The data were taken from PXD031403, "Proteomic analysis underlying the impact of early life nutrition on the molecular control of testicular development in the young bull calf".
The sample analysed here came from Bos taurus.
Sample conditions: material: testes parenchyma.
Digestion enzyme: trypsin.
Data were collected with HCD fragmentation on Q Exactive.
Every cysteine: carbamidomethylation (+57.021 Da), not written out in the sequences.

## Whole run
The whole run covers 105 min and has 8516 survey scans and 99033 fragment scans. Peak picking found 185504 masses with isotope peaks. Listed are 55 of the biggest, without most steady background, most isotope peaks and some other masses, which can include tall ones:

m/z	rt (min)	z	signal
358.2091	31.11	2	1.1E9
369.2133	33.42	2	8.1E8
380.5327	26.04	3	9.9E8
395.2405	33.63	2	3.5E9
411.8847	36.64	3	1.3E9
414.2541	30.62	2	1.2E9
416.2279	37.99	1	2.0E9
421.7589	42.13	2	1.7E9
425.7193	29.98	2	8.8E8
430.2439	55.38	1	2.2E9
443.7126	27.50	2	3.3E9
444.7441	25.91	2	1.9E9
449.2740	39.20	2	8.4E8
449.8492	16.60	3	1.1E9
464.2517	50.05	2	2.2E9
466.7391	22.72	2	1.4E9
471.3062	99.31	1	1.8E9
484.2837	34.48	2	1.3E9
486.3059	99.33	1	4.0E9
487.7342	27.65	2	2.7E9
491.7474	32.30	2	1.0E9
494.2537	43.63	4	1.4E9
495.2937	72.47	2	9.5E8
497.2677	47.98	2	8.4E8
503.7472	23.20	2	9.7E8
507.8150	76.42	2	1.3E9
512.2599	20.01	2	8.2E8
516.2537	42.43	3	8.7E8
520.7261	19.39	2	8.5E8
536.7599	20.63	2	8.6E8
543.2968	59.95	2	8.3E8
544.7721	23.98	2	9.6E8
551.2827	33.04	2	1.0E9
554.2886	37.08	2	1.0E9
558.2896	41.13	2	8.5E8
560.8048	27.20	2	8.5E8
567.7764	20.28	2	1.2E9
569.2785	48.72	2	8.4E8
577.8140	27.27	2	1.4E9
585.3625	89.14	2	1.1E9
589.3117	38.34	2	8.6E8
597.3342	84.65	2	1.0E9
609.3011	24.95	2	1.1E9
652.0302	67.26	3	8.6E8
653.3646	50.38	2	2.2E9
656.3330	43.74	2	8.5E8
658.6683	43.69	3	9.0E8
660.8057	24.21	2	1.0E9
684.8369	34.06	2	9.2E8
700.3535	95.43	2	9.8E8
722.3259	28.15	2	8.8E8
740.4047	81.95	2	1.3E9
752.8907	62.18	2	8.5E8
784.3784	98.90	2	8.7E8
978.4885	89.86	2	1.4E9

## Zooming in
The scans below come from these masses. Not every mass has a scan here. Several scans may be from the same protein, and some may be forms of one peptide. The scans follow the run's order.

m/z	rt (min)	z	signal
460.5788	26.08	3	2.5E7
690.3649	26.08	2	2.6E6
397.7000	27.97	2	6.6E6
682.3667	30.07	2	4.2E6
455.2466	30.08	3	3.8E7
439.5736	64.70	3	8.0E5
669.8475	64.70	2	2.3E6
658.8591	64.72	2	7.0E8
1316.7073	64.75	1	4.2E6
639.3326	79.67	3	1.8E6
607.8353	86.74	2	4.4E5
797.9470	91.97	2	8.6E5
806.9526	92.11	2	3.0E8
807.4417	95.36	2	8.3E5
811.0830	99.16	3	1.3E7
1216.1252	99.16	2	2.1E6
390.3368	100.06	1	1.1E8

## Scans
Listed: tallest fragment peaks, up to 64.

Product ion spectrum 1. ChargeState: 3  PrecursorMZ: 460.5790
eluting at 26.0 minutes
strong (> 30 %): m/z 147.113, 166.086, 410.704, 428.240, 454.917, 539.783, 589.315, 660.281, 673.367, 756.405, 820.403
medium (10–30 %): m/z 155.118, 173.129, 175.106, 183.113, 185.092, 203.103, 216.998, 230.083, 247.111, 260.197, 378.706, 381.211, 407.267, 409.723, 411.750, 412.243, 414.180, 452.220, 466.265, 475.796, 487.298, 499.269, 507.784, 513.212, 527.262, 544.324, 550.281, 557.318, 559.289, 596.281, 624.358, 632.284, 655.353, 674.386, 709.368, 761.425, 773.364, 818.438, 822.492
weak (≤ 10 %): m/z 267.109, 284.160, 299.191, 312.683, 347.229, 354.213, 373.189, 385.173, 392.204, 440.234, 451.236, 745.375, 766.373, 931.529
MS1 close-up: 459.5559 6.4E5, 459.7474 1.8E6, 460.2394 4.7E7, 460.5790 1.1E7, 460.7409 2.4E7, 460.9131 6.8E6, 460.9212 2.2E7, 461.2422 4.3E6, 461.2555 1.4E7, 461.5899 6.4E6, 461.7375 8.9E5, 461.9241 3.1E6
Peptide call: TTVM[Oxidation]IGHHQLAR
Chance of being right: 99%
From: Steroid 17-alpha-hydroxylase/17,20 lyase (CYP17A1, P05185)
Assigned peaks:
m/z 539.78: y9(2+)
m/z 589.32: y10(2+)
m/z 557.32: y10-CH4SO(2+)
m/z 175.11: a2
m/z 466.27: y8(2+)
m/z 624.36: y5
m/z 507.78: y9-CH4SO(2+)
m/z 818.44: y7
m/z 185.09: b2-H2O
m/z 409.72: y7(2+)
m/z 203.10: b2
m/z 487.30: y4
m/z 761.43: y6
m/z 381.21: y6(2+)
m/z 931.53: y8
m/z 284.16: b3-H2O
m/z 312.68: y5(2+)
Looks chimeric with: VM[Oxidation]EHFIK, 2+, precursor 460.24. Ions: y1 147.11, b2 247.11, y2 260.20, y3 407.27, b4 513.21, y4 544.32, b5 660.28, y5 673.37, b6 773.36, y6 820.40

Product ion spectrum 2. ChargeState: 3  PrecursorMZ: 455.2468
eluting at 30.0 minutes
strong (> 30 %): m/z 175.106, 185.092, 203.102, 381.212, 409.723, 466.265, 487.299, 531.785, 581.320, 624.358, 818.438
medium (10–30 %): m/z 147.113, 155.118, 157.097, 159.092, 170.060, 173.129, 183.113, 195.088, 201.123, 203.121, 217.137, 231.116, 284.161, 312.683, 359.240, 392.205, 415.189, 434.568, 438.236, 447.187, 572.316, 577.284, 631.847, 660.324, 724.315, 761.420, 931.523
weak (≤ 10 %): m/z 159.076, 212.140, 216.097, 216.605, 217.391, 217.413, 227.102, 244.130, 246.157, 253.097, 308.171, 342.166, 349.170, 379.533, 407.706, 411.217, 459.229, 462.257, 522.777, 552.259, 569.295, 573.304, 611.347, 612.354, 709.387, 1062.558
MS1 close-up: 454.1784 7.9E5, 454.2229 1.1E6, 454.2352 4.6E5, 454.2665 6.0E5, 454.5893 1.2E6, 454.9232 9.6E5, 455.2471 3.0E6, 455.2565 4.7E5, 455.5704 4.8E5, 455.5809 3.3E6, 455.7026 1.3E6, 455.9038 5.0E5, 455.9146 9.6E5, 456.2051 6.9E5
Compared with scan 1, the neutral mass is about 16.00 Da lighter. Recurring here: that scan's y5, y5(2+), y6, y6(2+), y7, y7(2+), y8 and y8(2+). Moved by the same mass, divided by the ion's charge: scan 1's y9(2+) to 531.79, y10(2+) to 581.32.
Peptide call: TTVMIGHHQLAR
Chance of being right: 99%
From: Steroid 17-alpha-hydroxylase/17,20 lyase (CYP17A1, P05185)
Assigned peaks:
m/z 531.79: y9(2+)
m/z 581.32: y10(2+)
m/z 466.27: y8(2+)
m/z 624.36: y5
m/z 818.44: y7
m/z 409.72: y7(2+)
m/z 175.11: a2
m/z 203.10: b2
m/z 185.09: b2-H2O
m/z 381.21: y6(2+)
m/z 487.30: y4
m/z 173.13: internal TV-CO
m/z 201.12: internal TV
m/z 203.12: internal VM-CO
m/z 931.52: y8
m/z 284.16: b3-H2O
m/z 231.12: internal VM
m/z 312.68: y5(2+)
m/z 761.42: y6
m/z 359.24: y3
m/z 183.11: internal TV-H2O
m/z 195.09: internal GH
m/z 631.85: y11(2+)
m/z 246.16: y2
m/z 1062.56: y9
m/z 308.17: internal IGH

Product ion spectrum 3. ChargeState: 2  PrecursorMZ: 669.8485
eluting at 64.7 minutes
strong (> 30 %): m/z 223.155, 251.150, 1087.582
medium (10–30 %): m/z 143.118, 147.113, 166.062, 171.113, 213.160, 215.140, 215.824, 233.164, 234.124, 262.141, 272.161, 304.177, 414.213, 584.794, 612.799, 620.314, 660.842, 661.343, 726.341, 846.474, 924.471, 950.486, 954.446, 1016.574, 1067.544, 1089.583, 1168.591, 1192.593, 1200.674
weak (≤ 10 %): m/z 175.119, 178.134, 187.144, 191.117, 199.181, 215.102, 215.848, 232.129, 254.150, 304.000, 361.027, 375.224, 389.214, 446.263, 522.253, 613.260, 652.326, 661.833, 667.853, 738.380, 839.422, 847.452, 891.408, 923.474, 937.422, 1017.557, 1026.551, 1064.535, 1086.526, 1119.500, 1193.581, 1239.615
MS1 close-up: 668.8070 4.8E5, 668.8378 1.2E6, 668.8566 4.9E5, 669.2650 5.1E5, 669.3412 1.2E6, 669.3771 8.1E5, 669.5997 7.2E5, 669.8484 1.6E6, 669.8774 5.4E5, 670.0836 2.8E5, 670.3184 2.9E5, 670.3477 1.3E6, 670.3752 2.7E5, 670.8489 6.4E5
Peptide call: VATLDILSDNQK and a sodium ion in place of a proton (+21.982 Da), position not fixed by the fragments
Chance of being right: 90%
From: Steroid 17-alpha-hydroxylase/17,20 lyase (CYP17A1, P05185)
Assigned peaks:
m/z 147.11: y1
m/z 954.45: y8
m/z 584.79: y10(2+)
m/z 661.34: p-NH3(2+)
m/z 171.11: b2
m/z 660.84: p-H2O(2+)
m/z 620.31: y11(2+)
m/z 950.49: b9
m/z 272.16: b3
m/z 1168.59: y10
m/z 143.12: a2
m/z 1192.59: b11
m/z 726.34: y6
m/z 1067.54: y9
m/z 389.21: y3
m/z 613.26: y5
m/z 1239.62: y11
m/z 1064.54: b10
m/z 839.42: y7
m/z 254.15: b3-H2O
m/z 937.42: y8-NH3

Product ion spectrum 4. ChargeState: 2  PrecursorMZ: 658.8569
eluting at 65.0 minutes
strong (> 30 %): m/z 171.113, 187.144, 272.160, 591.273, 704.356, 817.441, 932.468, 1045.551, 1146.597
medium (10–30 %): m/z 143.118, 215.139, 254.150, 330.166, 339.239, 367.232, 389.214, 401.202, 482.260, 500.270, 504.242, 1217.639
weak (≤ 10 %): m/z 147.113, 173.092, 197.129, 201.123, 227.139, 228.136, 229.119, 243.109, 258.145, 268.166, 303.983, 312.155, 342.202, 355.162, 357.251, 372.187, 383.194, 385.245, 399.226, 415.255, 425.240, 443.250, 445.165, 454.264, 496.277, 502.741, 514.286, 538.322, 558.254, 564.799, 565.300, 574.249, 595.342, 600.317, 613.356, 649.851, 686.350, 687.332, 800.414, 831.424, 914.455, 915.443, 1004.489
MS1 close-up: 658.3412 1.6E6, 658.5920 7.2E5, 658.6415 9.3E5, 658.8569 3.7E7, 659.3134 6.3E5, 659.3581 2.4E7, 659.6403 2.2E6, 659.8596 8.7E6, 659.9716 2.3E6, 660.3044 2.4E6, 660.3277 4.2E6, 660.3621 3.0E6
Against scan 3, the neutral mass is about 21.98 Da lighter. Recurring here: scan 3's b2, b3, y1 and y3. Moved by the same mass: that scan's y5 to 591.27, y6 to 704.36, y7 to 817.44, y8 to 932.47, y9 to 1045.55.
Peptide call: VATLDILSDNQK
Chance of being right: 99%
From: Steroid 17-alpha-hydroxylase/17,20 lyase (CYP17A1, P05185)
Assigned peaks:
m/z 932.47: y8
m/z 704.36: y6
m/z 591.27: y5
m/z 817.44: y7
m/z 171.11: b2
m/z 272.16: b3
m/z 187.14: internal TL-CO
m/z 1146.60: y10
m/z 1045.55: y9
m/z 330.17: internal TLD
m/z 254.15: b3-H2O
m/z 143.12: a2
m/z 389.21: y3
m/z 504.24: y4
m/z 482.26: b5-H2O
m/z 500.27: b5
m/z 215.14: internal TL
m/z 367.23: b4-H2O
m/z 401.20: internal ATLD
m/z 1217.64: y11
m/z 649.85: p-H2O(2+)
m/z 915.44: y8-NH3
m/z 595.34: b6-H2O
m/z 443.25: internal TLDI
m/z 173.09: internal AT
m/z 201.12: internal LS
m/z 342.20: internal LDI
m/z 229.12: internal LD
m/z 600.32: y11-H2O(2+)
m/z 687.33: y6-NH3
m/z 312.16: internal TLD-H2O
m/z 197.13: internal TL-H2O
m/z 613.36: b6
m/z 258.15: y2-NH3
m/z 357.25: a4
m/z 147.11: y1
m/z 914.46: y8-H2O
m/z 564.80: y10-H2O(2+)
m/z 565.30: y10-H2O(2+) 13C
m/z 385.25: b4
m/z 372.19: y3-NH3
m/z 574.25: y5-NH3
m/z 686.35: y6-H2O
m/z 445.17: internal SDNQ
m/z 800.41: y7-NH3
m/z 243.11: internal NQ

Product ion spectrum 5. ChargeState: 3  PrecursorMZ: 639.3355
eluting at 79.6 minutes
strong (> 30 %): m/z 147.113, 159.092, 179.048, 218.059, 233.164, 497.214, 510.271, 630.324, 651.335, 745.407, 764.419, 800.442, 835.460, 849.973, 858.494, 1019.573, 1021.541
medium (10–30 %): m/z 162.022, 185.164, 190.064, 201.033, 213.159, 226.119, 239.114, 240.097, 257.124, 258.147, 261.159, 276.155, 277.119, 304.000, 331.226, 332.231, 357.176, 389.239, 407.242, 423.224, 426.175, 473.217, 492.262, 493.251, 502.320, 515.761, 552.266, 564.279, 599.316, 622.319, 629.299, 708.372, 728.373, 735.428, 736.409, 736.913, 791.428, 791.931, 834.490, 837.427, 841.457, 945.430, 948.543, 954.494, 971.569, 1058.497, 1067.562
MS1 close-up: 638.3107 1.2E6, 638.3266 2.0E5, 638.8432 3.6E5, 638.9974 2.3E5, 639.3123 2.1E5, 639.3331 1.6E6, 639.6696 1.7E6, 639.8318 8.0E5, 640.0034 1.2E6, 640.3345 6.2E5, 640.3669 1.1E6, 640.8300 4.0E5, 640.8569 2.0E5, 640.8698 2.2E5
Peptide call: GCVQTRNELLNEILEK
Chance of being right: 99%
From: Steroid 17-alpha-hydroxylase/17,20 lyase (CYP17A1, P05185)
Assigned peaks:
m/z 849.97: y14(2+)
m/z 218.06: b2
m/z 800.44: y13(2+)
m/z 858.49: y7
m/z 745.41: y6
m/z 147.11: y1
m/z 389.24: y3
m/z 736.91: y12(2+) 13C
m/z 736.41: y12(2+)
m/z 791.93: y13-NH3(2+)
m/z 945.43: b8
m/z 357.18: internal NEL
m/z 258.15: y2-H2O
m/z 1058.50: b9
m/z 841.46: y7-NH3
m/z 276.16: y2
m/z 728.37: y6-NH3
m/z 599.32: y10-NH3(2+)
m/z 190.06: a2
m/z 791.43: y13-H2O(2+)
m/z 502.32: y4
m/z 971.57: y8
m/z 473.22: b8(2+)

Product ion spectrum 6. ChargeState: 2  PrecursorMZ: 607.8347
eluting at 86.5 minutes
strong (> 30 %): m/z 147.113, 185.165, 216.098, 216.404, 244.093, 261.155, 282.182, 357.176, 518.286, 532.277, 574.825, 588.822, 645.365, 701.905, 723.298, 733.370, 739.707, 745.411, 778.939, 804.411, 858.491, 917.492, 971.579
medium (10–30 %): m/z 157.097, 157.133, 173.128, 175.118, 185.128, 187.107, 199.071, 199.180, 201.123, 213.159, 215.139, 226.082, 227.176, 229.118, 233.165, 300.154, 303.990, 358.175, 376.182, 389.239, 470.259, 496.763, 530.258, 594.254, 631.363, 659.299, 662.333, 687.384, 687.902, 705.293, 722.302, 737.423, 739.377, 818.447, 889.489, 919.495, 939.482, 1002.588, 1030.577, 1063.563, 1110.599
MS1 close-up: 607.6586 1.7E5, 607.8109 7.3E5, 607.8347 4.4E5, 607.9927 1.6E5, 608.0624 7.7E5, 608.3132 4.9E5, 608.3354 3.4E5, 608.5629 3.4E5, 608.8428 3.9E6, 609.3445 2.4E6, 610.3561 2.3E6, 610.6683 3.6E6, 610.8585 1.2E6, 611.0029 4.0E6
Compared with scan 5, the neutral mass is about 701.33 Da lighter. The peaks in common include that scan's y1, y3, y6, y7 and y8. Moved by the same mass: that scan's b8 to 244.09 (b2 here), b9 to 357.18 (b3 here).
Peptide call: NELLNEILEK
Chance of being right: 99%
From: Steroid 17-alpha-hydroxylase/17,20 lyase (CYP17A1, P05185)
Assigned peaks:
m/z 858.49: y7
m/z 244.09: b2
m/z 745.41: y6
m/z 971.58: y8
m/z 357.18: b3
m/z 147.11: y1
m/z 216.10: a2
m/z 226.08: b2-H2O
m/z 631.36: y5
m/z 470.26: b4
m/z 389.24: y3

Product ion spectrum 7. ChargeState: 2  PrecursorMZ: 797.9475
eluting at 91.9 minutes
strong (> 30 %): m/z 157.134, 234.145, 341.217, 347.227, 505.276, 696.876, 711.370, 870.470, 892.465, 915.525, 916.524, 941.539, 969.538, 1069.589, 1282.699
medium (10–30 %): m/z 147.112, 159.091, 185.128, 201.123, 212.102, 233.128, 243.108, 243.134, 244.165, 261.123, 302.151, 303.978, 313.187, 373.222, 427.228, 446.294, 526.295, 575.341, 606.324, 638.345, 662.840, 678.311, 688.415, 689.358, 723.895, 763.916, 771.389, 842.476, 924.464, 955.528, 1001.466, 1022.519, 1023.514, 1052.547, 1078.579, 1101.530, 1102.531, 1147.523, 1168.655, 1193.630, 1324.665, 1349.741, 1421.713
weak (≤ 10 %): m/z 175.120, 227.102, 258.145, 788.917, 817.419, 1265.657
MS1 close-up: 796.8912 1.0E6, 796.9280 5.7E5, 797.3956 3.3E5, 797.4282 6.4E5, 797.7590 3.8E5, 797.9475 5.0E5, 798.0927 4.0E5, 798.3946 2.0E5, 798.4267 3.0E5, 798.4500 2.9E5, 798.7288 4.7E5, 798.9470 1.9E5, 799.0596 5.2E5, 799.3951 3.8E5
Peptide call: AIQNVND[Dehydrated]GILEVLSK
Chance of being right: 85%
From: Steroid 17-alpha-hydroxylase/17,20 lyase (CYP17A1, P05185)
Assigned peaks:
m/z 1069.59: y10
m/z 1282.70: y12
m/z 696.88: y13-H2O(2+)
m/z 157.13: a2
m/z 234.15: y2
m/z 347.23: y3
m/z 147.11: y1
m/z 1168.66: y11
m/z 427.23: b4
m/z 185.13: b2
m/z 955.53: y9
m/z 446.29: y4
m/z 313.19: b3
m/z 688.42: y6
m/z 575.34: y5
m/z 1052.55: y10-NH3
m/z 526.30: b5
m/z 1265.66: y12-NH3

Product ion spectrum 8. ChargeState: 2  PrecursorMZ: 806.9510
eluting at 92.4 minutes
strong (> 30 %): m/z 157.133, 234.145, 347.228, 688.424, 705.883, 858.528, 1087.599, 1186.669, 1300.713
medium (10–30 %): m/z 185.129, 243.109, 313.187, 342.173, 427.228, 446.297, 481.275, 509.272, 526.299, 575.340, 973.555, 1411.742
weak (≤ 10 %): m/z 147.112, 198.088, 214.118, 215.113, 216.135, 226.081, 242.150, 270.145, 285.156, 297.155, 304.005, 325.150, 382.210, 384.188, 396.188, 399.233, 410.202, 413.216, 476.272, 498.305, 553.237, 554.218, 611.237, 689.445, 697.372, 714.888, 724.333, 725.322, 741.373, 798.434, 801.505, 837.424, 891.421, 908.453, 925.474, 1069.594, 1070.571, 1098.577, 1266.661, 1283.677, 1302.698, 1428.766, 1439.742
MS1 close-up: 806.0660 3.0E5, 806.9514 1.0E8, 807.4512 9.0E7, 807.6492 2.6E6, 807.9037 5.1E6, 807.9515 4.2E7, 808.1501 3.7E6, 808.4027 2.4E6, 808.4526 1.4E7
Compared with scan 7, the neutral mass is about 18.01 Da heavier. The peaks in common include scan 7's b4, b5, y1, y2, y3, y4, y5 and y6. Shifted by that mass: that scan's y9 to 973.56, y10 to 1087.60, y11 to 1186.67, y12 to 1300.71.
Peptide call: AIQNVNDGILEVLSK
Chance of being right: 99%
From: Steroid 17-alpha-hydroxylase/17,20 lyase (CYP17A1, P05185)
Assigned peaks:
m/z 1087.60: y10
m/z 1300.71: y12
m/z 157.13: a2
m/z 858.53: y8
m/z 705.88: y13-H2O(2+)
m/z 688.42: y6
m/z 234.15: y2
m/z 347.23: y3
m/z 1186.67: y11
m/z 446.30: y4
m/z 185.13: b2
m/z 313.19: b3
m/z 526.30: b5
m/z 973.56: y9
m/z 427.23: b4
m/z 243.11: internal QN
m/z 575.34: y5
m/z 509.27: b5-NH3
m/z 1411.74: y13-NH3
m/z 498.31: a5
m/z 1070.57: y10-NH3
m/z 714.89: y13(2+)
m/z 1428.77: y13
m/z 147.11: y1
m/z 1283.68: y12-NH3
m/z 410.20: b4-NH3
m/z 798.43: p-NH3(2+)
m/z 242.15: internal IQ
m/z 908.45: b9-NH3
m/z 801.51: y7
m/z 1069.59: y10-H2O
m/z 215.11: internal QN-CO
m/z 214.12: internal NV
m/z 399.23: a4
m/z 925.47: b9
m/z 216.14: y2-H2O
m/z 1266.66: b12

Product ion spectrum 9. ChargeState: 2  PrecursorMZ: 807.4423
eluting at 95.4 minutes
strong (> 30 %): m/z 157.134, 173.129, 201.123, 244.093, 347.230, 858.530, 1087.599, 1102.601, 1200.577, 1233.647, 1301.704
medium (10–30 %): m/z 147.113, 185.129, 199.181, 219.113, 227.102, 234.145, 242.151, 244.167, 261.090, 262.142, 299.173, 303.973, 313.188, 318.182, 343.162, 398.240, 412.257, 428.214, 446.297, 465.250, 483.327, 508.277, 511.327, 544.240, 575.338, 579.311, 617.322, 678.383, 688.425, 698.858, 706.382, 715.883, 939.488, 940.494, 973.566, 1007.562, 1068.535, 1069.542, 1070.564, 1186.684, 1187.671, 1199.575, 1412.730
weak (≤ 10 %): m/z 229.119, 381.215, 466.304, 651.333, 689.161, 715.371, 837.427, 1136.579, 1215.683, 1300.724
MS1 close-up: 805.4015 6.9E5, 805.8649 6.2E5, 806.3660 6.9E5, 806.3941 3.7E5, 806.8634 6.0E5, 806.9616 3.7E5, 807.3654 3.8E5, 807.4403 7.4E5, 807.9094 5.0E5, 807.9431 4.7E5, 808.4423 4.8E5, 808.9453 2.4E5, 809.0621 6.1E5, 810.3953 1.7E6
Against scan 8, the neutral mass is about 0.98 Da heavier. Recurring here: that scan's y2, y3, y4, y5, y6, y8, y9 and y10. Shifted by that mass: that scan's b4 to 428.21, y12 to 1301.70.
Peptide call: AIQN[Deamidated]VNDGILEVLSK
Chance of being right: 99%
From: Steroid 17-alpha-hydroxylase/17,20 lyase (CYP17A1, P05185)
Assigned peaks:
m/z 1087.60: y10
m/z 1301.70: y12
m/z 157.13: a2
m/z 858.53: y8
m/z 347.23: y3
m/z 688.43: y6
m/z 706.38: y13-H2O(2+)
m/z 973.57: y9
m/z 185.13: b2
m/z 446.30: y4
m/z 234.15: y2
m/z 147.11: y1
m/z 428.21: b4
m/z 313.19: b3
m/z 575.34: y5
m/z 343.16: internal QN[Deamidated]V
m/z 1070.56: y10-NH3
m/z 1412.73: y13-NH3

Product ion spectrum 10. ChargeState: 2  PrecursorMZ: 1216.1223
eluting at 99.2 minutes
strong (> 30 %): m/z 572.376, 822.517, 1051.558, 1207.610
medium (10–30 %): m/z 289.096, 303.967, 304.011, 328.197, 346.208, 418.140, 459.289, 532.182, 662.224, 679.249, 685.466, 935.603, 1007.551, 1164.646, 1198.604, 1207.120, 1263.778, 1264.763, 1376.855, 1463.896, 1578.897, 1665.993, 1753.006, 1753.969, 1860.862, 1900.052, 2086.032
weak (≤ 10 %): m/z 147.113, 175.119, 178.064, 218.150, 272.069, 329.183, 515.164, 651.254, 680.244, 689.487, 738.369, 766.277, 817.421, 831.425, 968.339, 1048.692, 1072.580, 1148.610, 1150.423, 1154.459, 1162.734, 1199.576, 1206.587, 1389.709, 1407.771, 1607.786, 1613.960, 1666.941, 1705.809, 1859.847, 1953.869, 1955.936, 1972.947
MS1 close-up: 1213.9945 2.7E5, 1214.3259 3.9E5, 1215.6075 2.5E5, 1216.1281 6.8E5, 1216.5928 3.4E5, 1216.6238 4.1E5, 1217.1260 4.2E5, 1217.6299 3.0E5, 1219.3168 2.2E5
Peptide call: CQENFSSDSITNLLHILIQAK
Chance of being right: 99%
From: Steroid 17-alpha-hydroxylase/17,20 lyase (CYP17A1, P05185)
Assigned peaks:
m/z 1207.61: p-NH3(2+)
m/z 572.38: y5
m/z 822.52: y7
m/z 1753.01: y16
m/z 1263.78: y11
m/z 1207.12: p-H2O(2+)
m/z 1463.90: y13
m/z 459.29: y4
m/z 346.21: y3
m/z 289.10: b2
m/z 532.18: b4
m/z 1900.05: y17
m/z 679.25: b5
m/z 1007.55: y18(2+)
m/z 418.14: b3
m/z 935.60: y8
m/z 662.22: b5-NH3
m/z 328.20: y3-H2O
m/z 685.47: y6
m/z 1376.86: y12
m/z 1860.86: b16 13C
m/z 2086.03: b18
m/z 329.18: y3-NH3
m/z 218.15: y2
m/z 1162.73: y10
m/z 968.34: b8
m/z 1972.95: b17
m/z 1859.85: b16
m/z 147.11: y1
m/z 766.28: b6
m/z 651.25: a5
m/z 1955.94: b17-NH3
m/z 272.07: b2-NH3
m/z 1048.69: y9

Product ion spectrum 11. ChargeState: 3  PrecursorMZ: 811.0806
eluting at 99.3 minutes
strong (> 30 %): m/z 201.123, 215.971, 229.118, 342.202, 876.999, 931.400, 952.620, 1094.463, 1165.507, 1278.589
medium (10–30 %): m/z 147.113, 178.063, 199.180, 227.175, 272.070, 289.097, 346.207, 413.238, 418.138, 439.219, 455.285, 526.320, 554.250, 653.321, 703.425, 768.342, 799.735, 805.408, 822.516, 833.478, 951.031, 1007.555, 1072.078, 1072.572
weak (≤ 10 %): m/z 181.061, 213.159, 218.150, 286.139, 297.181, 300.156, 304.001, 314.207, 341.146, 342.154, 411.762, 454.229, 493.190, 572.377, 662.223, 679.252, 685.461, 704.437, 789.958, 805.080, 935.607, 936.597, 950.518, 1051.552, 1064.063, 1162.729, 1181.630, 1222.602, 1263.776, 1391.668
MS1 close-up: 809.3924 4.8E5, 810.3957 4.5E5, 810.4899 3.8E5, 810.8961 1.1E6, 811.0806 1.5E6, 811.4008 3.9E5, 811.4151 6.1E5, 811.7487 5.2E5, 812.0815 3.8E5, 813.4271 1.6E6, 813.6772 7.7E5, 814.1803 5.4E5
Same neutral mass as scan 10, at another charge and at about the same time. Recurring here: scan 10's y3, y5, y6, y7, y8, y10, y11 and y18(2+).
Peptide call: CQENFSSDSITNLLHILIQAK
Chance of being right: 99%
From: Steroid 17-alpha-hydroxylase/17,20 lyase (CYP17A1, P05185)
Assigned peaks:
m/z 201.12: y2-NH3
m/z 877.00: y16(2+)
m/z 1072.57: y19(2+) 13C
m/z 289.10: b2
m/z 805.41: p-NH3(3+)
m/z 1072.08: y19(2+)
m/z 1007.56: y18(2+)
m/z 822.52: y7
m/z 147.11: y1
m/z 833.48: y15(2+)
m/z 346.21: y3
m/z 418.14: b3
m/z 272.07: b2-NH3
m/z 572.38: y5
m/z 950.52: y17(2+)
m/z 1263.78: y11
m/z 805.08: p-H2O(3+)
m/z 685.46: y6
m/z 218.15: y2
m/z 789.96: y14(2+)
m/z 935.61: y8
m/z 662.22: b5-NH3
m/z 679.25: b5
m/z 1162.73: y10
m/z 411.76: y7(2+)
Looks chimeric with: DLLIAYYDVDYEK, 2+, precursor 810.40. Ions: b2 229.12, b3 342.20, y3 439.22, b4 455.29, b5 526.32, y6 768.34, y7 931.40, y8 1094.46, y9 1165.51, y10 1278.59, y11 1391.67

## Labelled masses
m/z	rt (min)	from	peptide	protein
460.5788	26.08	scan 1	TTVM[Oxidation]IGHHQLAR	CYP17A1
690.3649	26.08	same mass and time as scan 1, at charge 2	TTVM[Oxidation]IGHHQLAR	CYP17A1
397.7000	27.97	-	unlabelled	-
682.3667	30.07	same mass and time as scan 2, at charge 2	TTVMIGHHQLAR	CYP17A1
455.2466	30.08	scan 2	TTVMIGHHQLAR	CYP17A1
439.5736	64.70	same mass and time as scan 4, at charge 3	VATLDILSDNQK	CYP17A1
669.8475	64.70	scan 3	VATLDILSDNQK + a sodium ion in place of a proton (+21.982 Da) (site open)	CYP17A1
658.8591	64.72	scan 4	VATLDILSDNQK	CYP17A1
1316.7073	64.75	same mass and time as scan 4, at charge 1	VATLDILSDNQK	CYP17A1
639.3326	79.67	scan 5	GCVQTRNELLNEILEK	CYP17A1
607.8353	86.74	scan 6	NELLNEILEK	CYP17A1
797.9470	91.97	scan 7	AIQNVND[Dehydrated]GILEVLSK	CYP17A1
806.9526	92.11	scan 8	AIQNVNDGILEVLSK	CYP17A1
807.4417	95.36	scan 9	AIQN[Deamidated]VNDGILEVLSK	CYP17A1
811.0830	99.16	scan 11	CQENFSSDSITNLLHILIQAK	CYP17A1
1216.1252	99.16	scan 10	CQENFSSDSITNLLHILIQAK	CYP17A1
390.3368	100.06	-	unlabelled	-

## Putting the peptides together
- Scans 1, 2, 3, 4, 5, 6, 7, 8, 9, 10 and 11: 6 peptides of Steroid 17-alpha-hydroxylase/17,20 lyase (CYP17A1, P05185). These scans cover residues 72-83, 99-110, 197-211 and 234-270 of its 509 residues.